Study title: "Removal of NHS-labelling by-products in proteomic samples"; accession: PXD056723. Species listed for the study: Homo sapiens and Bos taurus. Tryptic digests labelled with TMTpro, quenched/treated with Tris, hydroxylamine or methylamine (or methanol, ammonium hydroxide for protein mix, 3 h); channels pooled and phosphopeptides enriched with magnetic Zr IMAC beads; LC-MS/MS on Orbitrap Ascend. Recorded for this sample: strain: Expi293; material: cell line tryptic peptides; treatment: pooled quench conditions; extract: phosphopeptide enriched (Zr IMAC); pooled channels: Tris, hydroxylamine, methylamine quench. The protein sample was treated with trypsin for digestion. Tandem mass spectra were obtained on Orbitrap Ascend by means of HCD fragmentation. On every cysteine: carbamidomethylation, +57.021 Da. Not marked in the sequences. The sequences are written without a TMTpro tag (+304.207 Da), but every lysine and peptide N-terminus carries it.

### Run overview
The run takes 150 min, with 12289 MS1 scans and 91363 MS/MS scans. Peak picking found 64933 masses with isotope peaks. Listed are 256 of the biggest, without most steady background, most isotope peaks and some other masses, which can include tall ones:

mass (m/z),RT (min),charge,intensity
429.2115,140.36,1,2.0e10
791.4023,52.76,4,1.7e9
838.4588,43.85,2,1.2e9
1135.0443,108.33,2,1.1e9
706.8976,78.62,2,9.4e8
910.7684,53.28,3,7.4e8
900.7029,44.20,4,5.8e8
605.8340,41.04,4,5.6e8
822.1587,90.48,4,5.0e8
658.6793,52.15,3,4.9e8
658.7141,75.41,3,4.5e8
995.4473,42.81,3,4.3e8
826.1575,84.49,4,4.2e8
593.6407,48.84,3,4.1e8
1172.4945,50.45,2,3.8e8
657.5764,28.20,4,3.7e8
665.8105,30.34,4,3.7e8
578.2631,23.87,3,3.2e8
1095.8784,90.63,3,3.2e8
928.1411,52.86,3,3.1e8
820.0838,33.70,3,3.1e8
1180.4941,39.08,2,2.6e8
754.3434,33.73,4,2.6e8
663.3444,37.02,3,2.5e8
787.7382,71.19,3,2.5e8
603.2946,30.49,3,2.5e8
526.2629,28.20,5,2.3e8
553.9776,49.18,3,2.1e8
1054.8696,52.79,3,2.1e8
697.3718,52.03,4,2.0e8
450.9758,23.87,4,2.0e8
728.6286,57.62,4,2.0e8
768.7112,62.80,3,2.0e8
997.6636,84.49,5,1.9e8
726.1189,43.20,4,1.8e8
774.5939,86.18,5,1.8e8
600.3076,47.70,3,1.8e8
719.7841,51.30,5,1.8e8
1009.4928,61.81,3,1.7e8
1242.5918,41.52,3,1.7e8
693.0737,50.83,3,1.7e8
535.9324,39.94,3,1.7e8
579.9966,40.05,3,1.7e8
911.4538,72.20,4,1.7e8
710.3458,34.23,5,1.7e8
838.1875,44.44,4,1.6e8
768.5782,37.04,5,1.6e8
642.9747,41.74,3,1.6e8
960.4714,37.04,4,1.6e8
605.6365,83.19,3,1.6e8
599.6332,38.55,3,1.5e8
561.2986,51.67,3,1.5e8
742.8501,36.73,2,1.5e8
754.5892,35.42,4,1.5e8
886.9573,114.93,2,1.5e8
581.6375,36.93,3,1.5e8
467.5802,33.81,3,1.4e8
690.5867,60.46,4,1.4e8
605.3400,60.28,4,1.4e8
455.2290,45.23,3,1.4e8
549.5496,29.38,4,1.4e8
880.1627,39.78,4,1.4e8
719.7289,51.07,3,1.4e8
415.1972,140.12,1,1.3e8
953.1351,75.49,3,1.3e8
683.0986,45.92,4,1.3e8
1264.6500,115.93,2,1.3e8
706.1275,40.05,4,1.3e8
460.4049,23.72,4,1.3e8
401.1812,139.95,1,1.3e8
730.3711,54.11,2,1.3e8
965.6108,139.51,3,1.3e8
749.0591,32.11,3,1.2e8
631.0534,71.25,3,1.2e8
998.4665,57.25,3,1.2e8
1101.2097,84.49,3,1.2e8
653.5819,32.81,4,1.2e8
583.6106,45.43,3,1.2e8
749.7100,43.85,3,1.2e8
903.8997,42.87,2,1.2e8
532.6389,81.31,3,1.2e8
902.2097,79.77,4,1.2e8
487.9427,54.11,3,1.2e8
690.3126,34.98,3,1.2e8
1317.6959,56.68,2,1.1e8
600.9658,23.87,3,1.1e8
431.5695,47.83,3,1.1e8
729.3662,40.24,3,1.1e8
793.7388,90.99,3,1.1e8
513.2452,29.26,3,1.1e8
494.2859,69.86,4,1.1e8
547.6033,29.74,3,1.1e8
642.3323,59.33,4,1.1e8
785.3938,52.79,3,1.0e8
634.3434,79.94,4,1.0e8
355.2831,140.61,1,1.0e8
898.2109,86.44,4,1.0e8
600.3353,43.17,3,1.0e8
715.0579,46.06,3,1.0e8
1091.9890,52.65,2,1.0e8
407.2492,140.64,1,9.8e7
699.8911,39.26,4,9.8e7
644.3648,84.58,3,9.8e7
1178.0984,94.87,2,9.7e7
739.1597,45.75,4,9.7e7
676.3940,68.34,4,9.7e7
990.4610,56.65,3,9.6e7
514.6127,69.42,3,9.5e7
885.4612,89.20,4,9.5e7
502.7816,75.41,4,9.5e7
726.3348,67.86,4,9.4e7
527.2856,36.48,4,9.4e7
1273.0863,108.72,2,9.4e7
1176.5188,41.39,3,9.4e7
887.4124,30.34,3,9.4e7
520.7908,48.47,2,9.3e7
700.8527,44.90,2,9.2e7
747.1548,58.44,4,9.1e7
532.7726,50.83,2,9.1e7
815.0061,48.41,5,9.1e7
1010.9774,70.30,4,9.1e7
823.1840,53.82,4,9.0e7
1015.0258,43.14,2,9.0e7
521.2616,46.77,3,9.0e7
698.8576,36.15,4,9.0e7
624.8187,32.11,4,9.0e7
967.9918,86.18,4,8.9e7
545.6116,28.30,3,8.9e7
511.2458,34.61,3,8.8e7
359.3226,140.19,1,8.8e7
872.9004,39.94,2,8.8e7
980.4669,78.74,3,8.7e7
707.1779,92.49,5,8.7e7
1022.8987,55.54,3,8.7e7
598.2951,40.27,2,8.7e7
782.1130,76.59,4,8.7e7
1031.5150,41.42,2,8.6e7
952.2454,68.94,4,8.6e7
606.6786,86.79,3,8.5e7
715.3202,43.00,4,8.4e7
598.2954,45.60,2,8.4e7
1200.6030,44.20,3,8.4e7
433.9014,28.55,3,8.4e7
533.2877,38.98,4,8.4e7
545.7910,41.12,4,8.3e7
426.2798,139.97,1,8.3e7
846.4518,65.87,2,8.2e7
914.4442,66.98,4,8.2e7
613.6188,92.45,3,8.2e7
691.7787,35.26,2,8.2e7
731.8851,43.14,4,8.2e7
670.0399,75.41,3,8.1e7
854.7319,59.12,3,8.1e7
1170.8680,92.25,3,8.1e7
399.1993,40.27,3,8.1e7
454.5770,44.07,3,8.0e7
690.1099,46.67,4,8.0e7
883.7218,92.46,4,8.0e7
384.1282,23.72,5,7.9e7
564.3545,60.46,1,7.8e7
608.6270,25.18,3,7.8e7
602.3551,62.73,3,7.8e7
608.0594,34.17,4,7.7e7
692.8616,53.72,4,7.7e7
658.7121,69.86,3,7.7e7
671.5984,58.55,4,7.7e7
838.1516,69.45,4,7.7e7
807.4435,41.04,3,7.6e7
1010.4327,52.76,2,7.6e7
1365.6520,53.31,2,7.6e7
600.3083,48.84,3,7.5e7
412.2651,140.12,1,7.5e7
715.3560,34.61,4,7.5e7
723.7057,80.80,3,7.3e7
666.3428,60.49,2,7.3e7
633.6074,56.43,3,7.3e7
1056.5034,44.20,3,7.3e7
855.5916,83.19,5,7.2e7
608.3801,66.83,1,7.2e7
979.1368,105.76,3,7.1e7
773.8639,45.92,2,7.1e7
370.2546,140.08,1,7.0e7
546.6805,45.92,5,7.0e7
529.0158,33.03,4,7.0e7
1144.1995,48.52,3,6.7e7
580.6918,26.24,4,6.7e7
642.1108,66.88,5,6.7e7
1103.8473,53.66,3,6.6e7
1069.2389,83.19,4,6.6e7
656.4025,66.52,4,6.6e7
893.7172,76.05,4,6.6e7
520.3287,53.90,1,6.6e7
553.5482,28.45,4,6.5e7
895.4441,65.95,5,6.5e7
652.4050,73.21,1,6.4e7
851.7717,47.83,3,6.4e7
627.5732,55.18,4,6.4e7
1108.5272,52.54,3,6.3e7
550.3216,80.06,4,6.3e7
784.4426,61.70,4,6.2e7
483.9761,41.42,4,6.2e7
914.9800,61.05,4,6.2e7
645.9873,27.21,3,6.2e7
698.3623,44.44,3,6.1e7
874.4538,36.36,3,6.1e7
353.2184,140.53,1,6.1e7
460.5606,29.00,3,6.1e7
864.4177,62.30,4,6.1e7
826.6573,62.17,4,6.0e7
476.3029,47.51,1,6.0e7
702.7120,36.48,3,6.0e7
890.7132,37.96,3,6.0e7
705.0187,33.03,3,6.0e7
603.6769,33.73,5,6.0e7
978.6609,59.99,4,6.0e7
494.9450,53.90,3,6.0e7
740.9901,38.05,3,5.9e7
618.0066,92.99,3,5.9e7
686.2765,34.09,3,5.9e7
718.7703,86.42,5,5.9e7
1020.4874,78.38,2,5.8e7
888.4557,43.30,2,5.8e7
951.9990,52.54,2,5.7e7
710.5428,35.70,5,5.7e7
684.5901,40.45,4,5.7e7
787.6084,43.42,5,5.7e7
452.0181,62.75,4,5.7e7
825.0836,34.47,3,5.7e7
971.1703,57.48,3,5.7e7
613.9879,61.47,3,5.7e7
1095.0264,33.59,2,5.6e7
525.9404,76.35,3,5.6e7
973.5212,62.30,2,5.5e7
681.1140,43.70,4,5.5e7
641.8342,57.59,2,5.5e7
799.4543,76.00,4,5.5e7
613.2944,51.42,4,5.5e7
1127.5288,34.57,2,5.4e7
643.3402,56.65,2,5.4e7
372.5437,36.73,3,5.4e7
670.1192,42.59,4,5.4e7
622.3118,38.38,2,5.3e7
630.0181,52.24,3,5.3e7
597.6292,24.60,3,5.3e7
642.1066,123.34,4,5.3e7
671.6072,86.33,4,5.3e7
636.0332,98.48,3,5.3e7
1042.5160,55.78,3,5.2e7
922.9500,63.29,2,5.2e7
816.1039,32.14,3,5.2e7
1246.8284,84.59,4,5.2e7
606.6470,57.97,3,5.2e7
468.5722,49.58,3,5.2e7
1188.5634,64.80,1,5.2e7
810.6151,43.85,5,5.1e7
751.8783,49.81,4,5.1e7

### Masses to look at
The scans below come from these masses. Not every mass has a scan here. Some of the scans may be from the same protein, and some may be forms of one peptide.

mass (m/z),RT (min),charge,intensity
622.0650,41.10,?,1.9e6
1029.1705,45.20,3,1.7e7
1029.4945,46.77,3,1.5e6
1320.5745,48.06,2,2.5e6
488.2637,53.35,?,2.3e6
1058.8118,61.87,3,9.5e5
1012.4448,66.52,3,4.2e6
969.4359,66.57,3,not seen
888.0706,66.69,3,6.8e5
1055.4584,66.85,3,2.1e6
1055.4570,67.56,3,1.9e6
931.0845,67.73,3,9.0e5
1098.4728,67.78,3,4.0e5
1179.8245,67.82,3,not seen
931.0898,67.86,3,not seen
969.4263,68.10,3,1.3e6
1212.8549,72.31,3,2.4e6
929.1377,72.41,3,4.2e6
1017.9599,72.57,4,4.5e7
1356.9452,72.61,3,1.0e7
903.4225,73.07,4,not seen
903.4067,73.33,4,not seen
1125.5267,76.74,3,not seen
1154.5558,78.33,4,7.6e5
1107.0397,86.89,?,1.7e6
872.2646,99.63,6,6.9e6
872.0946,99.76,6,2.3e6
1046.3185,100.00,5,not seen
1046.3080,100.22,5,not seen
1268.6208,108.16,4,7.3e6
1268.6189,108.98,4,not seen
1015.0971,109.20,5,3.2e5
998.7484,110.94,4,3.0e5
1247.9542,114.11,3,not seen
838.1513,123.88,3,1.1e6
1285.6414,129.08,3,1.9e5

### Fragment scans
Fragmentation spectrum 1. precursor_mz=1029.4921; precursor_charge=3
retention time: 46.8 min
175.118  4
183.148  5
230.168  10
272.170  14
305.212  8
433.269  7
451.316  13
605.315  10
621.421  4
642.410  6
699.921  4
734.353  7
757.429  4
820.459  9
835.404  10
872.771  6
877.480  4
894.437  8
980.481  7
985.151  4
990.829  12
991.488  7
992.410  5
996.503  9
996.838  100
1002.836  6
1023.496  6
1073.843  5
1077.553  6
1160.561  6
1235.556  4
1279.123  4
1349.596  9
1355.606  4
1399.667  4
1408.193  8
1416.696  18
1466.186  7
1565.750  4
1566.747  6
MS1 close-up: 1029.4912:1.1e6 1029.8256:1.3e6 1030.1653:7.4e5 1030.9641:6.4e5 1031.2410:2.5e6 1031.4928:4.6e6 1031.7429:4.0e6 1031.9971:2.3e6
Ion assignments:
  996.838 precursor-H3PO4^3
  451.316 y1
  835.404 b5
  605.315 b3
  820.459 y10-H2O^2
  305.212 whole tag
  734.353 b4
  433.269 b1
  642.410 y6^2
  1023.496 precursor-H2O^3
  1077.553 y15-H3PO4^2
  699.921 y7^2
  757.429 y8^2
  621.421 y3
Hits: {"QGDETPS[+79.9663]TNN[+0.9840]GSDDEKTGLK": "favoured, 65%", "QGDETPS[+79.9663]TN[+0.9840]NGSDDEKTGLK": "outside chance, 15%", "QGDETPSTNNGS[+79.9663]DDEKTGLK selected as M+1": "outside chance, 10%"}
From: Rab GTPase-activating protein 1 (RABGAP1, Q9Y3P9)

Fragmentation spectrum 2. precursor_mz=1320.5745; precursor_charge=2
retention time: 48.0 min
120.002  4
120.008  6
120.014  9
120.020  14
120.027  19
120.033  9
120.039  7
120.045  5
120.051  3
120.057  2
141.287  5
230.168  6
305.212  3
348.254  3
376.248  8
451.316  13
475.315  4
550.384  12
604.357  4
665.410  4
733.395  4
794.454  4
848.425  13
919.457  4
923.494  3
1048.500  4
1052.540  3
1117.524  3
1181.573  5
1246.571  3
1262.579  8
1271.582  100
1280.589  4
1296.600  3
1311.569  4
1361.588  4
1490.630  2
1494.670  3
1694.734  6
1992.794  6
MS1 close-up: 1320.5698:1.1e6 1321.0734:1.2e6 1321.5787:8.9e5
Ion assignments:
  1271.582 precursor-H3PO4^2
  848.425 b5
  451.316 y1
  550.384 y2
  376.248 b1
  1694.734 y12-H3PO4
  1992.794 b15-H3PO4
  1181.573 y7
  1311.569 precursor-H2O^2
  1048.500 b7
  733.395 b4
  919.457 b6
  1361.588 b10-H3PO4
  475.315 b2
  794.454 y4
  604.357 b3
  665.410 y3
  923.494 y5
  305.212 whole tag
  1052.540 y6
  1246.571 b9-H3PO4
  1296.600 y8
  1117.524 b8-H3PO4
  348.254 a1
  1494.670 y10-H3PO4
  1490.630 b11-H3PO4
Hits: {"AVEEDAES[+79.9663]EDEEEEDVK": "secure, 99%"}
From: Nucleophosmin (NPM1, P06748)

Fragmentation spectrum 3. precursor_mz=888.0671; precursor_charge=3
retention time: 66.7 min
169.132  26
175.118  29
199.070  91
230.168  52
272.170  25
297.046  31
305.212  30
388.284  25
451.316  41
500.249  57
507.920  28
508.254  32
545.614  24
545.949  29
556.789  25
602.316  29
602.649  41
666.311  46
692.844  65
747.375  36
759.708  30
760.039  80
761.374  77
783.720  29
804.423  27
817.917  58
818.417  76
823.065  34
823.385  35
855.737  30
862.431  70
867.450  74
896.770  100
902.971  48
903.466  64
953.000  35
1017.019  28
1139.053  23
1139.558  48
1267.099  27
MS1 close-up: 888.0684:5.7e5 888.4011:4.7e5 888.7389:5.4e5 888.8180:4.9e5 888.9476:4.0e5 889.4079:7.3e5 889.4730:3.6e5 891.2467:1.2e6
Ion assignments:
  761.374 b12^2
  818.417 b13^2+i
  867.450 b14^2
  862.431 b6
  692.844 b11^2
  903.466 b15^2+i
  817.917 b13^2
  500.249 b7^2
  1139.558 b19^2+i
  902.971 b15^2
  666.311 b4
  297.046 y2-H2O
  305.212 whole tag
  1017.019 b17^2
  556.789 b8^2
  1139.053 b19^2
Hits: {"CGSGPVHISGQHLVAVEEDAES[+79.9663]": "secure, 99%"}
From: Nucleophosmin (NPM1, P06748)

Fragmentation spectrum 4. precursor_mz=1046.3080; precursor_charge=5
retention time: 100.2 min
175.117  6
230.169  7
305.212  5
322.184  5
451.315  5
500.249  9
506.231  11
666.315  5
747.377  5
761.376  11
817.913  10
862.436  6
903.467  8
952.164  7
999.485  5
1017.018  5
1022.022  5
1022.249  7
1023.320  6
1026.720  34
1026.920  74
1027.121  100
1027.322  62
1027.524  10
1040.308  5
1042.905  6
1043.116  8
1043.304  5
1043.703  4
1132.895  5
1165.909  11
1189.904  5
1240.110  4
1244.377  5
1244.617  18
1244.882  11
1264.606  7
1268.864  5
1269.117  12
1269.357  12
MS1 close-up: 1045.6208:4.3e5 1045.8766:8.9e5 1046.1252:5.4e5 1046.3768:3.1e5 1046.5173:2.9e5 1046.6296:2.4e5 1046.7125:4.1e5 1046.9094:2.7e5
Ion assignments:
  1027.121 precursor-H3PO4^5+2i
  1026.920 precursor-H3PO4^5+i
  1027.322 precursor-H3PO4^5+3i
  1026.720 precursor-H3PO4^5
  761.376 b12^2
  817.913 b13^2
  500.249 b7^2
  1042.905 precursor-NH3^5
  175.117 y1
  862.436 b6
  305.212 whole tag
  666.315 b4
  999.485 b7
  1017.018 b17^2
Hits: {"CGSGPVHISGQHLVAVEEDAESEDEEEEDVKLLSIS[+79.9663]GKR": "outside chance, 20%", "CGSGPVHISGQHLVAVEEDAESEDEEEEDVKLLS[+79.9663]ISGKR": "outside chance, 20%", "CGSGPVHISGQHLVAVEEDAES[+79.9663]EDEEEEDVKLLSISGKR": "outside chance, 15%"}
These differ only in where the modification sits.
From: Nucleophosmin (NPM1, P06748), if the peptide is right

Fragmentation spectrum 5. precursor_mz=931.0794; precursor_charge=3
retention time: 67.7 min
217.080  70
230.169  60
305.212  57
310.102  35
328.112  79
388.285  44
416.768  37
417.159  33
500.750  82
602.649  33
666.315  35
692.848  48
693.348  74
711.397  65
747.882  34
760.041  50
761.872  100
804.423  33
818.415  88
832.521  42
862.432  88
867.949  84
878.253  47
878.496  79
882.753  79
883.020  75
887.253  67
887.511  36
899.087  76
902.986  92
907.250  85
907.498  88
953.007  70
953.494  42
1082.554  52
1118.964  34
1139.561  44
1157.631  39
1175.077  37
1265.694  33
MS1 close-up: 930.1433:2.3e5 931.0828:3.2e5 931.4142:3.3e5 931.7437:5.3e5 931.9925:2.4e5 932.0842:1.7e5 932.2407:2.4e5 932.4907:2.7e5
Relative to scan 3, the neutral mass is about 129.04 Da heavier. The peaks in common include that scan's b4, b6, b11^2 and b15^2.
Ion assignments:
  902.986 b15^2
  862.432 b6
  693.348 b11^2+i
  217.080 y2-H3PO4
  305.212 whole tag
  692.848 b11^2
  666.315 b4
  417.159 y4-H3PO4
Hits: {"CGSGPVHISGQHLVAVEEDAES[+79.9663]E": "favoured, 75%"}
From: Nucleophosmin (NPM1, P06748), if the peptide is right

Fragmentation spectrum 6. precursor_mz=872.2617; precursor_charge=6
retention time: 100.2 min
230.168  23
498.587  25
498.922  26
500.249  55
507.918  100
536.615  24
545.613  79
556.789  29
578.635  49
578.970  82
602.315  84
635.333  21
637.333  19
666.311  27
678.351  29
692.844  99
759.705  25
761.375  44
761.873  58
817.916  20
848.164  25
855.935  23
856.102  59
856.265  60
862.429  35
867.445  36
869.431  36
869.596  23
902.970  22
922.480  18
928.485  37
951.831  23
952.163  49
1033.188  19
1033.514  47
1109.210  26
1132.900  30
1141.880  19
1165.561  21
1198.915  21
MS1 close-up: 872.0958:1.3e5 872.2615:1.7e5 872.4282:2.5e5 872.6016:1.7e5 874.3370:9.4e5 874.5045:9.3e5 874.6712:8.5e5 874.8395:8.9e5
Ion assignments:
  507.918 b12^3
  692.844 b11^2
  602.315 b15^3
  578.970 b14^3+i
  545.613 b13^3
  761.873 b12^2+i
  500.249 b7^2
  578.635 b14^3
  761.375 b12^2
  867.445 b14^2
  862.429 b6
  556.789 b8^2
  678.351 b17^3
  666.311 b4
  759.705 b19^3
  902.970 b15^2
  635.333 b16^3
  1165.561 y25^3
  817.916 b13^2
  1141.880 y24^3
Hits: {"CGSGPVHISGQHLVAVEEDAESEDEEEEDVKLLSIS[+79.9663]GKR selected as M+1": "uncertain, 50%", "CGSGPVHISGQHLVAVEEDAESEDEEEEDVKLLS[+79.9663]ISGKR selected as M+1": "outside chance, 25%", "CGSGPVHISGQHLVAVEEDAES[+79.9663]EDEEEEDVKLLSISGKR selected as M+1": "outside chance, 15%"}
These differ only in where the modification sits.
From: Nucleophosmin (NPM1, P06748)

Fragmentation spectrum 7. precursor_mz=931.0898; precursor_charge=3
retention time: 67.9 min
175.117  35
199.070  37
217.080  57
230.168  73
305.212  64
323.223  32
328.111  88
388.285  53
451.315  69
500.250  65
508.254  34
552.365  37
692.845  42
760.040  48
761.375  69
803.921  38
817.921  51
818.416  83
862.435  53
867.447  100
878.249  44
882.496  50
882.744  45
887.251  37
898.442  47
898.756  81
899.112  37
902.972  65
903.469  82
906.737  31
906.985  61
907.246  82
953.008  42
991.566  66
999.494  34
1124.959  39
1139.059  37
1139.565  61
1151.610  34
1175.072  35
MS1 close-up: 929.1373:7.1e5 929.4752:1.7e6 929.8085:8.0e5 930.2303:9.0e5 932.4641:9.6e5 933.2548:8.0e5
Against scan 3, the neutral mass is about 129.07 Da heavier. Shared peaks include scan 3's b6, b7^2, b11^2, b12^2, b13^2, b14^2, b15^2 and b19^2.
Ion assignments:
  867.447 b14^2
  818.416 b13^2+i
  903.469 b15^2+i
  761.375 b12^2
  902.972 b15^2
  500.250 b7^2
  305.212 whole tag
  1139.565 b19^2+i
  217.080 y2-H3PO4
  862.435 b6
  817.921 b13^2
  692.845 b11^2
  1139.059 b19^2
  999.494 b7
Hits: {"CGSGPVHISGQHLVAVEEDAES[+79.9663]E": "probable, 85%"}
From: Nucleophosmin (NPM1, P06748)

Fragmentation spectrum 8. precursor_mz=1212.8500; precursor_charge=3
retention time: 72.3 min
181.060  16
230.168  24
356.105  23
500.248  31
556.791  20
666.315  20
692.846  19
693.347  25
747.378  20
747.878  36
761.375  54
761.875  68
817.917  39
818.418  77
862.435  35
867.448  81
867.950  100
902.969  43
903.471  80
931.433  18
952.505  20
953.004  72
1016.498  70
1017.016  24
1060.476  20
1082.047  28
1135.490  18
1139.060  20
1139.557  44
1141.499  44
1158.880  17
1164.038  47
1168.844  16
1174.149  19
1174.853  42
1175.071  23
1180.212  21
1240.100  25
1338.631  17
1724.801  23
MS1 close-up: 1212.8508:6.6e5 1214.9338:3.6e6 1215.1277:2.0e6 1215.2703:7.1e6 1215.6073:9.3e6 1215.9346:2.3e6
Compared with scan 7, the neutral mass is about 845.28 Da heavier. The peaks in common include that scan's b6, b7^2, b11^2, b12^2, b13^2, b14^2, b15^2 and b19^2.
Ion assignments:
  867.950 b14^2+i
  867.448 b14^2
  903.471 b15^2+i
  761.875 b12^2+i
  761.375 b12^2
  1139.557 b19^2+i
  902.969 b15^2
  817.917 b13^2
  862.435 b6
  500.248 b7^2
  693.347 b11^2+i
  1017.016 b17^2
  1139.060 b19^2
  666.315 b4
  556.791 b8^2
  952.505 b16^2
  692.846 b11^2
Hits: {"CGSGPVHISGQHLVAVEEDAES[+79.9663]EDEEEEDV": "probable, 90%"}
From: Nucleophosmin (NPM1, P06748)

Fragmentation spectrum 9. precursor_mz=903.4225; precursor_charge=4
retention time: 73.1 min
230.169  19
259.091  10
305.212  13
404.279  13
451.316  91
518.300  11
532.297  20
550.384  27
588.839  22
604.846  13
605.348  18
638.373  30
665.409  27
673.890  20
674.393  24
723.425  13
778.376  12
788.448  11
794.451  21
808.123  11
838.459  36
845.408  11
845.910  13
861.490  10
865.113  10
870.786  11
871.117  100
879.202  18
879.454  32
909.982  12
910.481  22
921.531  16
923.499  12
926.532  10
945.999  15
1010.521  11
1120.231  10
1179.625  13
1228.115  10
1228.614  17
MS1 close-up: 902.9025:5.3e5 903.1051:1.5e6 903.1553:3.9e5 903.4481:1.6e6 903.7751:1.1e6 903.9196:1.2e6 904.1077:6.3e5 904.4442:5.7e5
Relative to scan 2, this peptide measures about 970.53 Da heavier. Recurring here: that scan's y1, y2, y3, y4 and y5.
Ion assignments:
  451.316 y1
  638.373 b9^2
  550.384 y2
  665.409 y3
  674.393 b10^2+i
  588.839 b8^2
  910.481 b14^2+i
  794.451 y4
  532.297 b7^2
  673.890 b10^2
  723.425 b11^2
  404.279 b1
  305.212 whole tag
  923.499 y5
  909.982 b14^2
  926.532 b6
Hits: {"VHISGQHLVAVEEDAES[+79.9663]EDEEEEDVK": "secure, 99%"}
From: Nucleophosmin (NPM1, P06748)

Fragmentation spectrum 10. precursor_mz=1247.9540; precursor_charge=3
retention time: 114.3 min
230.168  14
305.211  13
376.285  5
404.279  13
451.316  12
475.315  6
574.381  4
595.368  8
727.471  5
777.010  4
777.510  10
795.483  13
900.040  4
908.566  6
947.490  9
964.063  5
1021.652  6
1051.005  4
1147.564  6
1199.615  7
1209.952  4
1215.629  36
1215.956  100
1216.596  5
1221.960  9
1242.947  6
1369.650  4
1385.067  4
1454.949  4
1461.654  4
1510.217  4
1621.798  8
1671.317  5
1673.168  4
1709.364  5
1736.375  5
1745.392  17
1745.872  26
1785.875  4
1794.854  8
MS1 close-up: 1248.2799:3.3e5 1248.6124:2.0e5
Ion assignments:
  795.483 y5
  305.211 whole tag
  404.279 b1
  451.316 y1
  947.490 b6
  595.368 y3
  1147.564 b8
  475.315 b2
  1021.652 y7
  908.566 y6
  376.285 a1
  1216.596 b9-H3PO4
  727.471 y8^2
  777.010 y9^2
  574.381 b3
Hits: {"VAVEEDAES[+79.9663]EDEEEEDVKLLSISGK": "secure, 99%"}
From: Nucleophosmin (NPM1, P06748)

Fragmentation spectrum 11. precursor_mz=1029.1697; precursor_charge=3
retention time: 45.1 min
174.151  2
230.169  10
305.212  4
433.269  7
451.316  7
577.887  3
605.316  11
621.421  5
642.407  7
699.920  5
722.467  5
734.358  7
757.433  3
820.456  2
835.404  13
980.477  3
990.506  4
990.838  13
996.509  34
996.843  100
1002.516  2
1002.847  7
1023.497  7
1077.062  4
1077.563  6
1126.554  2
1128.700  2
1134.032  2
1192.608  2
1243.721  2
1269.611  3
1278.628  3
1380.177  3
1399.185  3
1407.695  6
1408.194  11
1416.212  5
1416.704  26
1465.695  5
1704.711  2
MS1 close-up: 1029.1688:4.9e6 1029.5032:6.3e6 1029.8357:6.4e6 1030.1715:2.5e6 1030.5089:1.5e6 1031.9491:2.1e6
Ion assignments:
  996.843 precursor-H3PO4^3+i
  996.509 precursor-H3PO4^3
  835.404 b5
  605.316 b3
  1023.497 precursor-NH3^3
  734.358 b4
  433.269 b1
  451.316 y1
  642.407 y6^2
  1077.563 y15-H3PO4^2+i
  699.920 y7^2
  722.467 y4
  621.421 y3
  1077.062 y15-H3PO4^2
  305.212 whole tag
  757.433 y8^2
  577.887 y5^2
  1704.711 b14-H3PO4
  820.456 y10-H3PO4^2
Hits: {"QGDETPSTNNGS[+79.9663]DDEKTGLK": "favoured, 80%", "QGDETPS[+79.9663]TNNGSDDEKTGLK": "outside chance, 15%", "QGDETPST[+79.9663]NNGSDDEKTGLK": "outside chance, 5%"}
These differ only in where the modification sits.
From: Rab GTPase-activating protein 1 (RABGAP1, Q9Y3P9)

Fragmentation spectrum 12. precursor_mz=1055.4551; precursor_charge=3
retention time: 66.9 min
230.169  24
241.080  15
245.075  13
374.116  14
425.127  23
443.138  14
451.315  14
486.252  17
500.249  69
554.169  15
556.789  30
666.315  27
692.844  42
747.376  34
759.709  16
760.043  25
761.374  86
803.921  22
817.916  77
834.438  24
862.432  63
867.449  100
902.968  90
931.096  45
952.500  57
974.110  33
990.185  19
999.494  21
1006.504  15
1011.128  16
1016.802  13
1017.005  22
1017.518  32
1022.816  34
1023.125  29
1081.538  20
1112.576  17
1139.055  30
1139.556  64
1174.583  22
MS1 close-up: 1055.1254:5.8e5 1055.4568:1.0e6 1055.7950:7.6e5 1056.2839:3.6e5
Against scan 7, this peptide measures about 373.10 Da heavier. Recurring here: scan 7's b7, b7^2, b11^2, b12^2, b13^2, b14^2, b15^2 and b19^2.
Ion assignments:
  867.449 b14^2
  902.968 b15^2
  761.374 b12^2
  817.916 b13^2
  500.249 b7^2
  1139.556 b19^2+i
  862.432 b6
  952.500 b16^2
  692.844 b11^2
  1139.055 b19^2
  556.789 b8^2
  666.315 b4
  834.438 a6
  1174.583 b20^2
  999.494 b7
  1081.538 b18^2
  1112.576 b8
  374.116 y3-H2O
  245.075 ED internal
Hits: {"CGSGPVHISGQHLVAVEEDAES[+79.9663]EDEE": "secure, 98%"}
From: Nucleophosmin (NPM1, P06748)

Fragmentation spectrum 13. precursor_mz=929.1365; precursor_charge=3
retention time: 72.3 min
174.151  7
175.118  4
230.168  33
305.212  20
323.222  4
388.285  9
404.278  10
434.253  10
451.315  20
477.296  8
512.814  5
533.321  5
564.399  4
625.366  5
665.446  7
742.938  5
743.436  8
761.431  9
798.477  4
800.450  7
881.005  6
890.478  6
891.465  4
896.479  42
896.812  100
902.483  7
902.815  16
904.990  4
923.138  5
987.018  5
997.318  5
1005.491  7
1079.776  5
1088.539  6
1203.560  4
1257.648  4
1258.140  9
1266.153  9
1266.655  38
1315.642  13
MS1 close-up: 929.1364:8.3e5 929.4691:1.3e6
Ion assignments:
  896.812 precursor-H3PO4^3+i
  896.479 precursor-H3PO4^3
  305.212 whole tag
  451.315 y1
  434.253 b1
  761.431 b4
  743.436 y7^2+i
  1005.491 b6
  665.446 y3
  800.450 y8^2
  890.478 b5
  1088.539 b7-H3PO4
  923.138 precursor-H2O^3
  533.321 b2
  742.938 y7^2
  564.399 y2
  1203.560 b8-H3PO4
Hits: {"EVLDEDT[+79.9663]DEEKETLK": "secure, 99%"}
From: Rab GTPase-activating protein 1 (RABGAP1, Q9Y3P9)

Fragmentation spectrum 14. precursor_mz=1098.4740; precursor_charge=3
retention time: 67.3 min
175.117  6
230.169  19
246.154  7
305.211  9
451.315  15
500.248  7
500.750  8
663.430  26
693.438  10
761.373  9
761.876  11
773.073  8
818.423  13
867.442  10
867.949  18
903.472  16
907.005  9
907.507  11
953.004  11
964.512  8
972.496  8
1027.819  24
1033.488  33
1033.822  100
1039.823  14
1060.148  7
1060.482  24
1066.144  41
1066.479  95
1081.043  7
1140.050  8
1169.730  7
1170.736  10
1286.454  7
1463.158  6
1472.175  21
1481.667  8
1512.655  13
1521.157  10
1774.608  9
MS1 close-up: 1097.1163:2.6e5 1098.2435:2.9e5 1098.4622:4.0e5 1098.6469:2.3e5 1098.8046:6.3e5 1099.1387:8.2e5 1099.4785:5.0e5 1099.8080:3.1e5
Ion assignments:
  867.949 b14^2+i
  761.876 b12^2+i
  867.442 b14^2
  761.373 b12^2
  500.750 b7^2+i
  500.248 b7^2
Hits: {"CGSGPVHISGQHLVAVEEDAES[+79.9663]EDEEE": "uncertain, 40%", "ASCGADQFCVNTEGSYECRDCAK": "outside chance, 5%"}
The evidence is split between these peptides.
From: Nucleophosmin (NPM1, P06748), if the peptide is right

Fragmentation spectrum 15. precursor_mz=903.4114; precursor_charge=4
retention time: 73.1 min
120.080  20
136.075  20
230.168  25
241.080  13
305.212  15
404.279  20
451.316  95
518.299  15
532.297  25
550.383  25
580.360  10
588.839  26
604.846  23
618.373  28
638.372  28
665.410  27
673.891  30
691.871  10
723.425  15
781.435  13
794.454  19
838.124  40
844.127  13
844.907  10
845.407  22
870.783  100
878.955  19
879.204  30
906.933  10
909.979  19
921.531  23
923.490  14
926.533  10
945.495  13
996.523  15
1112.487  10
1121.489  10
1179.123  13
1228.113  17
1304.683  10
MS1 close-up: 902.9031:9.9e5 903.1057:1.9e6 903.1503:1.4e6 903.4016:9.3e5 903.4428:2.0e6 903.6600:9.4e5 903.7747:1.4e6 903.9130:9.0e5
Same precursor as scan 9 and at about the same time. Shared peaks include that scan's b10^2, b11^2, b14^2, y1, y2, y3, y4 and y5.
Ion assignments:
  451.316 y1
  673.891 b10^2
  638.372 b9^2
  665.410 y3
  588.839 b8^2
  550.383 y2
  532.297 b7^2
  404.279 b1
  794.454 y4
  909.979 b14^2
  305.212 whole tag
  723.425 b11^2
  923.490 y5
  945.495 b15^2
  926.533 b6
Hits: {"VHISGQHLVAVEEDAES[+79.9663]EDEEEEDVK": "probable, 90%"}
From: Nucleophosmin (NPM1, P06748)

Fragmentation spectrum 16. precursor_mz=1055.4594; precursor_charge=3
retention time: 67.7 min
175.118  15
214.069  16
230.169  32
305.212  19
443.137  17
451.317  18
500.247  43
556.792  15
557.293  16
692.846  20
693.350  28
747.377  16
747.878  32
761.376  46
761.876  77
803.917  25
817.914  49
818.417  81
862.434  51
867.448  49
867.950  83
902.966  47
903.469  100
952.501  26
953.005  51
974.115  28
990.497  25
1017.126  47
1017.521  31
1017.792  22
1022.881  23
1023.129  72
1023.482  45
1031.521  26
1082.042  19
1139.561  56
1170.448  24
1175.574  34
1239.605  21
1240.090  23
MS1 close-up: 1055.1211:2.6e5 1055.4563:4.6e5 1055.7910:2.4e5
The same precursor as scan 12. Recurring here: that scan's b7^2, b8^2, b11^2, b12^2, b13^2, b14^2, b15^2 and b16^2.
Ion assignments:
  903.469 b15^2+i
  867.950 b14^2+i
  818.417 b13^2+i
  761.876 b12^2+i
  862.434 b6
  953.005 b16^2+i
  867.448 b14^2
  817.914 b13^2
  902.966 b15^2
  761.376 b12^2
  500.247 b7^2
  693.350 b11^2+i
  952.501 b16^2
  692.846 b11^2
  305.212 whole tag
  557.293 b8^2+i
  556.792 b8^2
Hits: {"CGSGPVHISGQHLVAVEEDAES[+79.9663]EDEE": "probable, 85%"}
From: Nucleophosmin (NPM1, P06748)

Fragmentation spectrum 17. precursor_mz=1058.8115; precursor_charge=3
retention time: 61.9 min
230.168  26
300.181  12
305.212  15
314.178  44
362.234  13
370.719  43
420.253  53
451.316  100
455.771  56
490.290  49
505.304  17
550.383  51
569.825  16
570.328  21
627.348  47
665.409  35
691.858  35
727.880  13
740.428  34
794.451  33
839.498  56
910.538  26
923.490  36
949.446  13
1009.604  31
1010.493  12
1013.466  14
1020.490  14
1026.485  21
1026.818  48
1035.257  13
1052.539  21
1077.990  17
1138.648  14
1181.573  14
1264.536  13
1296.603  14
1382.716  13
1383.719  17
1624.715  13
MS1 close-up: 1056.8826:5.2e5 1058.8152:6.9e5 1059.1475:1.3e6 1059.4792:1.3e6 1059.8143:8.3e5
Relative to scan 15, this peptide measures about 436.20 Da lighter. The peaks in common include that scan's y1, y2, y3, y4 and y5.
Ion assignments:
  451.316 y1
  455.771 b6^2
  839.498 b5
  420.253 b5^2
  550.383 y2
  490.290 b2
  627.348 b3
  314.178 b3^2
  370.719 b4^2
  923.490 y5
  691.858 b10^2
  665.409 y3
  740.428 b4
  794.451 y4
  1009.604 b7
  910.538 b6
  1052.539 y6
  570.328 b8^2+i
  1383.719 b10+i
  505.304 b7^2
  569.825 b8^2
  305.212 whole tag
  1181.573 y7
  1138.648 b8
  1296.603 y8
  1382.716 b10
  362.234 b1
Hits: {"GQHLVAVEEDAES[+79.9663]EDEEEEDVK": "secure, 99%"}
From: Nucleophosmin (NPM1, P06748)

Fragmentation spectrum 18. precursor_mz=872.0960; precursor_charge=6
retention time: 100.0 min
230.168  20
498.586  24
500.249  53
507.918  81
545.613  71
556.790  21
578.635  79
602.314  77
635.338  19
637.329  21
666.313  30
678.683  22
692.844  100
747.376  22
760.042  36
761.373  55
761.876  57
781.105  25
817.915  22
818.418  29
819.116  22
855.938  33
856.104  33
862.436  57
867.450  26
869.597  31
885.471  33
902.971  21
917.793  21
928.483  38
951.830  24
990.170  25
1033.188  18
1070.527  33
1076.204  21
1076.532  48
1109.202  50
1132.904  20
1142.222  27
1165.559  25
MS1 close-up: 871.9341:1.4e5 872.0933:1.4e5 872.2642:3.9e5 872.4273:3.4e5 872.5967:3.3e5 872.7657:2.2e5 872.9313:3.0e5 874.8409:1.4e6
Ion assignments:
  692.844 b11^2
  507.918 b12^3
  578.635 b14^3
  602.314 b15^3
  545.613 b13^3
  862.436 b6
  761.876 b12^2+i
  761.373 b12^2
  500.249 b7^2
  666.313 b4
  818.418 b13^2+i
  867.450 b14^2
  1165.559 y25^3
  817.915 b13^2
  917.793 y18^3
  556.790 b8^2
  902.971 b15^2
  635.338 b16^3
Hits: {"CGSGPVHISGQHLVAVEEDAESEDEEEEDVKLLSIS[+79.9663]GKR": "uncertain, 45%", "CGSGPVHISGQHLVAVEEDAESEDEEEEDVKLLS[+79.9663]ISGKR": "outside chance, 30%", "CGSGPVHISGQHLVAVEEDAES[+79.9663]EDEEEEDVKLLSISGKR": "outside chance, 15%"}
These differ only in where the modification sits.
From: Nucleophosmin (NPM1, P06748)

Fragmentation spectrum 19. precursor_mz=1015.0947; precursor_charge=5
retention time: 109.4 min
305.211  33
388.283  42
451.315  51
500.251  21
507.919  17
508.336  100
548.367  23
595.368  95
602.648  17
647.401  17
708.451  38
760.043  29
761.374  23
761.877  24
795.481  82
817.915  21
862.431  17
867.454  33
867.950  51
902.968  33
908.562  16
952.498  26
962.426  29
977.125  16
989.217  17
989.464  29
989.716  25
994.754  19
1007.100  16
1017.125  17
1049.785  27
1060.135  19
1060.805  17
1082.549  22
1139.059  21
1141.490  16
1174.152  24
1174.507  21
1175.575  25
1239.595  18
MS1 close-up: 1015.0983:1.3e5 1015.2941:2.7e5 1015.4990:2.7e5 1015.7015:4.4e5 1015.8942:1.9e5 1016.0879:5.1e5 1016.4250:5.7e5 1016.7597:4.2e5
Compared with scan 10, this peptide measures about 1329.60 Da heavier. Shared peaks include scan 10's y1, y3, y5 and y6.
Ion assignments:
  508.336 y2
  595.368 y3
  795.481 y5
  451.315 y1
  867.950 b14^2+i
  708.451 y4
  902.968 b15^2
  305.211 whole tag
  867.454 b14^2
  952.498 b16^2
  761.877 b12^2+i
  761.374 b12^2
  1139.059 b19^2
  817.915 b13^2
  500.251 b7^2
  647.401 DVK internal
  862.431 b6
  507.919 b12^3
  908.562 y6
Hits: {"CGSGPVHISGQHLVAVEEDAES[+79.9663]EDEEEEDVKLLSISGK": "probable, 90%"}
From: Nucleophosmin (NPM1, P06748)

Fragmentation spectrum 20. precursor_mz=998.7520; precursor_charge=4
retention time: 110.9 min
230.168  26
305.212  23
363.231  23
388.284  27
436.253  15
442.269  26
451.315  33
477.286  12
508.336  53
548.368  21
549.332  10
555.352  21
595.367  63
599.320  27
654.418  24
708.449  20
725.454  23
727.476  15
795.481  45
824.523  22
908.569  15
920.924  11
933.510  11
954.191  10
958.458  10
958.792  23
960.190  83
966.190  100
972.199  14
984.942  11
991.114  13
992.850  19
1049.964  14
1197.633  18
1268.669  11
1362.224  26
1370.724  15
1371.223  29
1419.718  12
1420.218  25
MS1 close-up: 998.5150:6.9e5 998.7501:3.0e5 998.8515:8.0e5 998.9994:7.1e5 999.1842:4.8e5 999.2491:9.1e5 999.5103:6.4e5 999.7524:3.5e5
Against scan 10, this peptide measures about 250.14 Da heavier. Recurring here: that scan's y1, y3, y5, y6 and y8^2. Shifted by that mass: that scan's b1 to 654.418 (b3 here), b2 to 725.454 (b4 here), b3 to 824.523 (b5 here), b6 to 1197.633 (b8 here).
Ion assignments:
  595.367 y3
  508.336 y2
  795.481 y5
  451.315 y1
  599.320 b8^2
  442.269 b1
  654.418 b3
  363.231 b4^2
  725.454 b4
  305.212 whole tag
  824.523 b5
  555.352 b2
  708.449 y4
  1197.633 b8
  908.569 y6
  727.476 y8^2
  991.114 b20^3
  477.286 b6^2
  1268.669 b9
  984.942 b15-H3PO4^2
Hits: {"HLVAVEEDAES[+79.9663]EDEEEEDVKLLSISGK": "secure, 99%"}
From: Nucleophosmin (NPM1, P06748)

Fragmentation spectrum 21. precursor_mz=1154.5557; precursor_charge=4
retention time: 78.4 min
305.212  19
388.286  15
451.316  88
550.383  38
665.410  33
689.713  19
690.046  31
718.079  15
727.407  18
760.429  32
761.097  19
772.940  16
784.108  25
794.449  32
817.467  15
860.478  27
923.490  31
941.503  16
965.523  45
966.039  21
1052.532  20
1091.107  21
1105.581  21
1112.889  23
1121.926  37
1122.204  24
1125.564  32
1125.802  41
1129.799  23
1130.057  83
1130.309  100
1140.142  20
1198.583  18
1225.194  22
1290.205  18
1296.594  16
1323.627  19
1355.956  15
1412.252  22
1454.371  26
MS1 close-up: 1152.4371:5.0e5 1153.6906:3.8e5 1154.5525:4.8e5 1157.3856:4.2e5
Ion assignments:
  451.316 y1
  550.383 y2
  665.410 y3
  760.429 b16^3
  794.449 y4
  923.490 y5
  690.046 b14^3+i
  784.108 b17^3
  1225.194 b18^2
  1052.532 y6
  1140.142 b16^2
  305.212 whole tag
  689.713 b14^3
  727.407 b15^3
  941.503 b21^3
  772.940 b9^2
  1296.594 y8
Hits: {"LKCGSGPVHISGQHLVAVEEDAES[+79.9663]EDEEEEDVK selected as M+1": "favoured, 80%", "LKCGSGPVHISGQ[+0.9840]HLVAVEEDAES[+79.9663]EDEEEEDVK": "outside chance, 5%"}
The 1 Da shift has two readings: isotope or deamidation.
From: Nucleophosmin (NPM1, P06748)

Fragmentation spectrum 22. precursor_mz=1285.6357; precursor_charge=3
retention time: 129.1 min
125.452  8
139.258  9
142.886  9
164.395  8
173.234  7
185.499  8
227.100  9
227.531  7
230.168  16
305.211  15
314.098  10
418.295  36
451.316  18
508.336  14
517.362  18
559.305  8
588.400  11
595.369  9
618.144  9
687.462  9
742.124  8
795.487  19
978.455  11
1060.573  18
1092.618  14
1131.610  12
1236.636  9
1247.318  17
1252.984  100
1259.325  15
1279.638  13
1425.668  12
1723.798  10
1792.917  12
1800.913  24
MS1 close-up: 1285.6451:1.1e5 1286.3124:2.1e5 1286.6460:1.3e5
Against scan 10, the neutral mass is about 113.05 Da heavier. The peaks in common include scan 10's y1, y3 and y5.
Ion assignments:
  1252.984 precursor-H3PO4^3
  418.295 b1
  795.487 y5
  1060.573 b7
  451.316 y1
  517.362 b2
  305.211 whole tag
  508.336 y2
  1092.618 y14^2
  1279.638 precursor-H2O^3
  1131.610 b8
  588.400 b3
  595.369 y3
  687.462 b4
Hits: {"LVAVEEDAES[+79.9663]EDEEEEDVKLLSISGK": "probable, 90%"}
From: Nucleophosmin (NPM1, P06748)

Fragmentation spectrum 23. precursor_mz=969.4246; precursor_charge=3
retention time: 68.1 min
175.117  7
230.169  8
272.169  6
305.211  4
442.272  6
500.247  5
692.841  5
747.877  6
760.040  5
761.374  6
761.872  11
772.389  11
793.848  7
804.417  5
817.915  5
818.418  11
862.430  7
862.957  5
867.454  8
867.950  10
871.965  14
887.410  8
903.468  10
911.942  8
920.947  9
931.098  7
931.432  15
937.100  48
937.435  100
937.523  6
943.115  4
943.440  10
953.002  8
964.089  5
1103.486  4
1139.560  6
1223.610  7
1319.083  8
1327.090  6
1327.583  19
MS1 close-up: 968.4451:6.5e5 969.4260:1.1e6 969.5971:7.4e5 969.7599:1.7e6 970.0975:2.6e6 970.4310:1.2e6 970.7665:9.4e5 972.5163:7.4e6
Relative to scan 7, the neutral mass is about 115.00 Da heavier. The peaks in common include scan 7's b6, b7^2, b11^2, b12^2, b13^2 and b14^2.
Ion assignments:
  761.872 b12^2+i
  867.950 b14^2+i
  867.454 b14^2
  862.430 b6
  761.374 b12^2
  692.841 b11^2
  500.247 b7^2
  817.915 b13^2
  305.211 whole tag
Hits: {"CGSGPVHISGQHLVAVEEDAES[+79.9663]ED": "favoured, 80%"}
From: Nucleophosmin (NPM1, P06748), if the peptide is right

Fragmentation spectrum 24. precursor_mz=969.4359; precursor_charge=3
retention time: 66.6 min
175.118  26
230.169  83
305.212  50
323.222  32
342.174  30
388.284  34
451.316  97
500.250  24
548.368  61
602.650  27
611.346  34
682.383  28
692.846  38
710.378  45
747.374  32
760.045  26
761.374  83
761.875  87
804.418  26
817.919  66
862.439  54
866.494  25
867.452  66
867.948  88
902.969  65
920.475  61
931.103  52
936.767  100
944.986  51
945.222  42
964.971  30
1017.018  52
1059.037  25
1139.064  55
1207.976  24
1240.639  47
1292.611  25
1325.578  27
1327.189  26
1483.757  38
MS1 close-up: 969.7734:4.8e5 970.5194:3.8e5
Compared with scan 7, this peptide measures about 115.04 Da heavier. Recurring here: scan 7's b6, b7^2, b11^2, b12^2, b13^2, b14^2, b15^2 and b19^2.
Ion assignments:
  936.767 precursor-H3PO4^3
  867.948 b14^2+i
  761.875 b12^2+i
  761.374 b12^2
  867.452 b14^2
  817.919 b13^2
  902.969 b15^2
  1139.064 b19^2
  862.439 b6
  1017.018 b17^2
  305.212 whole tag
  692.846 b11^2
  500.250 b7^2
Hits: {"CGSGPVHISGQHLVAVEEDAES[+79.9663]ED": "favoured, 70%"}
From: Nucleophosmin (NPM1, P06748), if the peptide is right

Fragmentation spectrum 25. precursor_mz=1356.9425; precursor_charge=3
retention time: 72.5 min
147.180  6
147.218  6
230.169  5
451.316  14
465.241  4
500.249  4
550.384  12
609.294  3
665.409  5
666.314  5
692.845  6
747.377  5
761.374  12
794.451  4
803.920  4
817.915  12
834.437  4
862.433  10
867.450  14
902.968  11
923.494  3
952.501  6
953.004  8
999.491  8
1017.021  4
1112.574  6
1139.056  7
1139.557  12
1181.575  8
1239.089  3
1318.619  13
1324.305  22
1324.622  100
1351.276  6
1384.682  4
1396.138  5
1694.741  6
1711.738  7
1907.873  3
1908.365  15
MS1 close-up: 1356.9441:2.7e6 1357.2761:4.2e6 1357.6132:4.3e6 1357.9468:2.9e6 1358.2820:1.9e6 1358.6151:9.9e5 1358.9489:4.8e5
Relative to scan 8, the neutral mass is about 432.28 Da heavier. Shared peaks include scan 8's b11^2, b12^2, b13^2, b14^2, b15^2, b16^2, b17^2 and b19^2.
Ion assignments:
  451.316 y1
  867.450 b14^2
  550.384 y2
  1139.557 b19^2+i
  761.374 b12^2
  817.915 b13^2
  902.968 b15^2
  862.433 b6
  953.004 b16^2+i
  999.491 b7
  1181.575 y7
  1139.056 b19^2
  1694.741 y12-H3PO4
  952.501 b16^2
  692.845 b11^2
  1351.276 precursor-NH3^3
  1112.574 b8
  665.409 y3
  666.314 b4
  794.451 y4
  500.249 b7^2
  465.241 b1
  834.437 a6
  1017.021 b17^2
  1384.682 b11
  1239.089 b21^2
  923.494 y5
  609.294 b3
Hits: {"CGSGPVHISGQHLVAVEEDAES[+79.9663]EDEEEEDVK": "secure, 99%"}
From: Nucleophosmin (NPM1, P06748)

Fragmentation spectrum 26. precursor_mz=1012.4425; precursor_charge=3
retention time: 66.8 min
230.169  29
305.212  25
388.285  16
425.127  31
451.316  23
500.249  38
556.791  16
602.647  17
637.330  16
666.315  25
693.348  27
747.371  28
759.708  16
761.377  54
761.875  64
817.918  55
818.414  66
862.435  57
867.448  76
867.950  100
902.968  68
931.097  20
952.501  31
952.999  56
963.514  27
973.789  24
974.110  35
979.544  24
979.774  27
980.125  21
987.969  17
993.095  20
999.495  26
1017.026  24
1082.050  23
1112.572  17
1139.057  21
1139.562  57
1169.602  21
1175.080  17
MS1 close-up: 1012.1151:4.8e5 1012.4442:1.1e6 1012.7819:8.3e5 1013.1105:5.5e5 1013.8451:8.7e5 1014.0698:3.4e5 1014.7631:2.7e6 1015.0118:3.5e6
Against scan 12, the neutral mass is about 129.04 Da lighter. Recurring here: that scan's b8, b8^2, b12^2, b13^2, b14^2, b15^2, b16^2 and b19^2. Shifted by that mass, divided by the ion's charge: scan 12's b18^2 to 1017.026 (b17^2 here).
Ion assignments:
  867.950 b14^2+i
  867.448 b14^2
  902.968 b15^2
  818.414 b13^2+i
  761.875 b12^2+i
  862.435 b6
  952.999 b16^2+i
  817.918 b13^2
  761.377 b12^2
  500.249 b7^2
  952.501 b16^2
  979.774 precursor-H3PO4^3
  999.495 b7
  305.212 whole tag
  666.315 b4
  1017.026 b17^2
  1139.057 b19^2
  1112.572 b8
  556.791 b8^2
Hits: {"CGSGPVHISGQHLVAVEEDAES[+79.9663]EDE": "probable, 90%"}
From: Nucleophosmin (NPM1, P06748)

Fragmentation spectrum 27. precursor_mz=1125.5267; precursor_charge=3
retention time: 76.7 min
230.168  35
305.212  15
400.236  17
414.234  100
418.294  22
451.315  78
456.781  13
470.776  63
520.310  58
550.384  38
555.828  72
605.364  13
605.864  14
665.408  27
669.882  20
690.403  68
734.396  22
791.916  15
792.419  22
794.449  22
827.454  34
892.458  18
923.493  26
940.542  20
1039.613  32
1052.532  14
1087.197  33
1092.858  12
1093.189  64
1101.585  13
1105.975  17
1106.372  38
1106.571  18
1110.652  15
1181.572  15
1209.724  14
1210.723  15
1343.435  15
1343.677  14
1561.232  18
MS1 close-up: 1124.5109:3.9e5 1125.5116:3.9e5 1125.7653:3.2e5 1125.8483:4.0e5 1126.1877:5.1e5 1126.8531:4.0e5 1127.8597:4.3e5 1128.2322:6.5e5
Against scan 17, the neutral mass is about 200.15 Da heavier. Shared peaks include scan 17's y1, y2, y3, y4, y5, y6 and y7. Moved by the same mass, divided by the ion's charge: scan 17's b7 to 1209.724 (b9 here), b7^2 to 605.364 (b9^2 here), b8^2 to 669.882 (b10^2 here), b10^2 to 791.916 (b12^2 here).
Ion assignments:
  414.234 b5^2
  451.315 y1
  555.828 b8^2
  690.403 b4
  470.776 b6^2
  520.310 b7^2
  550.384 y2
  827.454 b5
  1039.613 b7
  665.408 y3
  923.493 y5
  734.396 b11^2
  792.419 b12^2+i
  794.449 y4
  418.294 b1
  940.542 b6
  669.882 b10^2
  791.916 b12^2
  1110.652 b8
  305.212 whole tag
  1210.723 b9+i
  1181.572 y7
  1052.532 y6
  1209.724 b9
  605.864 b9^2+i
  605.364 b9^2
  1092.858 precursor-H3PO4^3
Hits: {"ISGQHLVAVEEDAES[+79.9663]EDEEEEDVK": "secure, 99%"}
From: Nucleophosmin (NPM1, P06748)

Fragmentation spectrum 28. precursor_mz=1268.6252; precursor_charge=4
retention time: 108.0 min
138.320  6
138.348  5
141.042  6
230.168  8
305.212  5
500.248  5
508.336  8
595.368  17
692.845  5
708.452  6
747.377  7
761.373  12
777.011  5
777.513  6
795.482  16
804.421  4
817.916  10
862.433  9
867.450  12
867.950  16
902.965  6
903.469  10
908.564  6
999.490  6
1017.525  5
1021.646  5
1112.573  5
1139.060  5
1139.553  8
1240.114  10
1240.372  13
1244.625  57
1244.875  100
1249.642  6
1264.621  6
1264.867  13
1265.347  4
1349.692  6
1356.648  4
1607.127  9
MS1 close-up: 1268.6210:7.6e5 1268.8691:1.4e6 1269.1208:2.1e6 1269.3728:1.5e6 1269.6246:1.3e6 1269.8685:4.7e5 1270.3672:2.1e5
The same neutral mass as scan 19, at another charge. Recurring here: that scan's b14^2, b15^2, b19^2, y2, y3, y4, y5 and y6.
Ion assignments:
  595.368 y3
  867.950 b14^2+i
  795.482 y5
  761.373 b12^2
  867.450 b14^2
  903.469 b15^2+i
  817.916 b13^2
  862.433 b6
  1139.553 b19^2+i
  508.336 y2
  908.564 y6
  777.513 y9^2+i
  999.490 b7
  902.965 b15^2
  708.452 y4
  1139.060 b19^2
  305.212 whole tag
  500.248 b7^2
  1021.646 y7
  692.845 b11^2
  1112.573 b8
  777.011 y9^2
Hits: {"CGSGPVHISGQHLVAVEEDAES[+79.9663]EDEEEEDVKLLSISGK": "probable, 90%"}
From: Nucleophosmin (NPM1, P06748)

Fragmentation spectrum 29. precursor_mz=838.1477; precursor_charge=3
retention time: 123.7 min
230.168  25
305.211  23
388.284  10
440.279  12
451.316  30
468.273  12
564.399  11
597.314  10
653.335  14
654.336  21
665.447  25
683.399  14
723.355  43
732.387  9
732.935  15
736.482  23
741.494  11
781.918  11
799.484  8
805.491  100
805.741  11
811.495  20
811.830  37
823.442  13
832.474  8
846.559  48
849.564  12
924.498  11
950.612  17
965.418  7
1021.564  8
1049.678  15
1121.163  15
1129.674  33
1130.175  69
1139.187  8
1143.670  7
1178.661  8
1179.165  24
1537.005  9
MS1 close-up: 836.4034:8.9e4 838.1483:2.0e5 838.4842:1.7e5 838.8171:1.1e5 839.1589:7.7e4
Ion assignments:
  805.491 precursor-H3PO4^3
  846.559 y10^2
  723.355 b4-H3PO4
  451.316 y1
  665.447 y3
  736.482 y4
  305.211 whole tag
  654.336 b3
  950.612 y6
  1049.678 y7
  732.935 b8-H3PO4^2
  683.399 b7-H3PO4^2
  823.442 b9-H2O^2
  440.279 a1
  468.273 b1
  849.564 y5
  781.918 b8^2
  924.498 b11^2
  741.494 y8^2
  564.399 y2
  597.314 b2
  732.387 b7^2
  832.474 precursor-NH3^3
Hits: {"YEGS[+79.9663]PIKVTLATLK": "secure, 99%"}
From: Nucleophosmin (NPM1, P06748)

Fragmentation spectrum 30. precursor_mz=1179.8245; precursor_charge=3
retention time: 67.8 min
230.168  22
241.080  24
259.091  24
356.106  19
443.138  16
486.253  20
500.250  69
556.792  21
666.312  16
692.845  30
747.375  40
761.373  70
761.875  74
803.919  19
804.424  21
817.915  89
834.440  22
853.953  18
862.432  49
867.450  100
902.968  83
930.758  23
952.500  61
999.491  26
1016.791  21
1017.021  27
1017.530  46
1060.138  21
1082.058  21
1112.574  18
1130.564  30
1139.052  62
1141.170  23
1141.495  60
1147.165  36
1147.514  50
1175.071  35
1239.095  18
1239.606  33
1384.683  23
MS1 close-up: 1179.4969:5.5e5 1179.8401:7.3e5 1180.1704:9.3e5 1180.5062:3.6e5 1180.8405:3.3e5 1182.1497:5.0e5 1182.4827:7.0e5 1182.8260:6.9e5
Compared with scan 8, this peptide measures about 99.08 Da lighter. Shared peaks include that scan's b11^2, b12^2, b13^2, b14^2, b15^2, b16^2, b17^2 and b19^2.
Ion assignments:
  867.450 b14^2
  817.915 b13^2
  902.968 b15^2
  761.875 b12^2+i
  761.373 b12^2
  500.250 b7^2
  1139.052 b19^2
  952.500 b16^2
  862.432 b6
  1017.530 b17^2+i
  1147.165 precursor-H3PO4^3
  1239.606 b21^2+i
  692.845 b11^2
  1017.021 b17^2
  999.491 b7
  259.091 EE internal
  241.080 EE-H2O internal
  1384.683 b11
  834.440 a6
  556.792 b8^2
  1112.574 b8
  1239.095 b21^2
  666.312 b4
Hits: {"CGSGPVHISGQHLVAVEEDAES[+79.9663]EDEEEED": "probable, 90%"}
From: Nucleophosmin (NPM1, P06748)

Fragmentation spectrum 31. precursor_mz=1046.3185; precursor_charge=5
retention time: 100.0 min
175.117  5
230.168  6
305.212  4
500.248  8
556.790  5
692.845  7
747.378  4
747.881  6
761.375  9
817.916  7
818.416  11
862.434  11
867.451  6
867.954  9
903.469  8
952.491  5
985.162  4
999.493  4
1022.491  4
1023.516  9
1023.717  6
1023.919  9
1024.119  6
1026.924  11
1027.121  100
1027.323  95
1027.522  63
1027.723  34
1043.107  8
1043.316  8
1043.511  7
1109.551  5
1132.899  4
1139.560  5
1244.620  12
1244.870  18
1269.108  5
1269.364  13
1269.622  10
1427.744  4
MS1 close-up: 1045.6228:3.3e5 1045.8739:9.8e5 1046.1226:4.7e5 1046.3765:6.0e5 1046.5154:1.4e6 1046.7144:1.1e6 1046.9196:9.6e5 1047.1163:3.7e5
Ion assignments:
  818.416 b13^2+i
  862.434 b6
  761.375 b12^2
  867.954 b14^2+i
  500.248 b7^2
  817.916 b13^2
  692.845 b11^2
  867.451 b14^2
  556.790 b8^2
  175.117 y1
  999.493 b7
  305.212 whole tag
Hits: {"CGSGPVHISGQHLVAVEEDAESEDEEEEDVKLLSIS[+79.9663]GKR": "outside chance, 25%", "CGSGPVHISGQHLVAVEEDAESEDEEEEDVKLLS[+79.9663]ISGKR": "outside chance, 20%", "CGSGPVHISGQHLVAVEEDAES[+79.9663]EDEEEEDVKLLSISGKR": "outside chance, 15%"}
These differ only in where the modification sits.
From: Nucleophosmin (NPM1, P06748), if the peptide is right

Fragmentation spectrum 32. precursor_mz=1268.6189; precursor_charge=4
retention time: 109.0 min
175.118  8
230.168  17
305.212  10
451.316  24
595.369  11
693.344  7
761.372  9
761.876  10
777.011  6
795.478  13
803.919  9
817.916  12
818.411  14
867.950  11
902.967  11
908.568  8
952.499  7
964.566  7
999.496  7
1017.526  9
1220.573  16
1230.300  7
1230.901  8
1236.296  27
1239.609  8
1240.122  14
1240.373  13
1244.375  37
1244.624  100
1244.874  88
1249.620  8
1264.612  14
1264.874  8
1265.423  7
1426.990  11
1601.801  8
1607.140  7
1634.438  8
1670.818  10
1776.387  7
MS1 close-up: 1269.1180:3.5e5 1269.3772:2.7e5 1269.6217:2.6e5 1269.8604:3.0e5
Same neutral mass as scan 19, in a different charge state and at about the same time. The peaks in common include that scan's b12^2, b13^2, b15^2, b16^2, y1, y3, y5 and y6.
Ion assignments:
  451.316 y1
  818.411 b13^2+i
  795.478 y5
  817.916 b13^2
  595.369 y3
  902.967 b15^2
  761.876 b12^2+i
  305.212 whole tag
  761.372 b12^2
  908.568 y6
  952.499 b16^2
  999.496 b7
  777.011 y9^2
Hits: {"CGSGPVHISGQHLVAVEEDAES[+79.9663]EDEEEEDVKLLSISGK": "probable, 90%"}
From: Nucleophosmin (NPM1, P06748)

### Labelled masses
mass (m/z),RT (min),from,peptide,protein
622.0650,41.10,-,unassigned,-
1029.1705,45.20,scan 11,QGDETPSTNNGS[+79.9663]DDEKTGLK (site uncertain),RABGAP1
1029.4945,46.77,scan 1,QGDETPS[+79.9663]TNN[+0.9840]GSDDEKTGLK (modification uncertain),RABGAP1
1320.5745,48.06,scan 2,AVEEDAES[+79.9663]EDEEEEDVK,NPM1
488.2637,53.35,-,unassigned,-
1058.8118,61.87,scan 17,GQHLVAVEEDAES[+79.9663]EDEEEEDVK,NPM1
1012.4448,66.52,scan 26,CGSGPVHISGQHLVAVEEDAES[+79.9663]EDE,NPM1
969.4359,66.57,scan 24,CGSGPVHISGQHLVAVEEDAES[+79.9663]ED (uncertain),"NPM1, if the peptide is right"
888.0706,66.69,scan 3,CGSGPVHISGQHLVAVEEDAES[+79.9663],NPM1
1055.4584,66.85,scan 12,CGSGPVHISGQHLVAVEEDAES[+79.9663]EDEE,NPM1
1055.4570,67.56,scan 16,CGSGPVHISGQHLVAVEEDAES[+79.9663]EDEE,NPM1
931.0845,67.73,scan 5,CGSGPVHISGQHLVAVEEDAES[+79.9663]E (uncertain),"NPM1, if the peptide is right"
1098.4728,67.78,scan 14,CGSGPVHISGQHLVAVEEDAES[+79.9663]EDEEE (only a guess),"NPM1, if the peptide is right"
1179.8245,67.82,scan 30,CGSGPVHISGQHLVAVEEDAES[+79.9663]EDEEEED,NPM1
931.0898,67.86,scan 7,CGSGPVHISGQHLVAVEEDAES[+79.9663]E,NPM1
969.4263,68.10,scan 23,CGSGPVHISGQHLVAVEEDAES[+79.9663]ED (uncertain),"NPM1, if the peptide is right"
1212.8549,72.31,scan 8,CGSGPVHISGQHLVAVEEDAES[+79.9663]EDEEEEDV,NPM1
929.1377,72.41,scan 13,EVLDEDT[+79.9663]DEEKETLK,RABGAP1
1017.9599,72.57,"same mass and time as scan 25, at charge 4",CGSGPVHISGQHLVAVEEDAES[+79.9663]EDEEEEDVK,NPM1
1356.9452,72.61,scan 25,CGSGPVHISGQHLVAVEEDAES[+79.9663]EDEEEEDVK,NPM1
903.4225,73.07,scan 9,VHISGQHLVAVEEDAES[+79.9663]EDEEEEDVK,NPM1
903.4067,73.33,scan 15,VHISGQHLVAVEEDAES[+79.9663]EDEEEEDVK,NPM1
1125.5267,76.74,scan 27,ISGQHLVAVEEDAES[+79.9663]EDEEEEDVK,NPM1
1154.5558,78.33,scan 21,LKCGSGPVHISGQHLVAVEEDAES[+79.9663]EDEEEEDVK selected as M+1 (uncertain),NPM1
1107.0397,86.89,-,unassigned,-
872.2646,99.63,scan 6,CGSGPVHISGQHLVAVEEDAESEDEEEEDVKLLSIS[+79.9663]GKR selected as M+1 (site uncertain),NPM1
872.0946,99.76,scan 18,CGSGPVHISGQHLVAVEEDAESEDEEEEDVKLLSIS[+79.9663]GKR (site uncertain),NPM1
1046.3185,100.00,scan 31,CGSGPVHISGQHLVAVEEDAESEDEEEEDVKLLSIS[+79.9663]GKR (only a guess),"NPM1, if the peptide is right"
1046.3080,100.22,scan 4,CGSGPVHISGQHLVAVEEDAESEDEEEEDVKLLSIS[+79.9663]GKR (only a guess),"NPM1, if the peptide is right"
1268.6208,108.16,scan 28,CGSGPVHISGQHLVAVEEDAES[+79.9663]EDEEEEDVKLLSISGK,NPM1
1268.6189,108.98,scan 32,CGSGPVHISGQHLVAVEEDAES[+79.9663]EDEEEEDVKLLSISGK,NPM1
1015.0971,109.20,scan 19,CGSGPVHISGQHLVAVEEDAES[+79.9663]EDEEEEDVKLLSISGK,NPM1
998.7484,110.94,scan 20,HLVAVEEDAES[+79.9663]EDEEEEDVKLLSISGK,NPM1
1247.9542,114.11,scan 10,VAVEEDAES[+79.9663]EDEEEEDVKLLSISGK,NPM1
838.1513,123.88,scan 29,YEGS[+79.9663]PIKVTLATLK,NPM1
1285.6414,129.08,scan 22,LVAVEEDAES[+79.9663]EDEEEEDVKLLSISGK,NPM1

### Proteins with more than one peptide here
- Scans 1, 11 and 13: 2 peptides of Rab GTPase-activating protein 1 (RABGAP1, Q9Y3P9). These scans cover residues 31-50 and 990-1004 of its 1069 residues.
- Scans 2, 3, 6, 7, 8, 9, 10, 12, 15, 16, 17, 18, 19, 20, 21, 22, 25, 26, 27, 28, 29, 30 and 32: 18 peptides of Nucleophosmin (NPM1, P06748). These scans cover residues 67-80 and 102-142 of its 294 residues. Scans 4, 5, 14, 23, 24 and 31 may belong here too.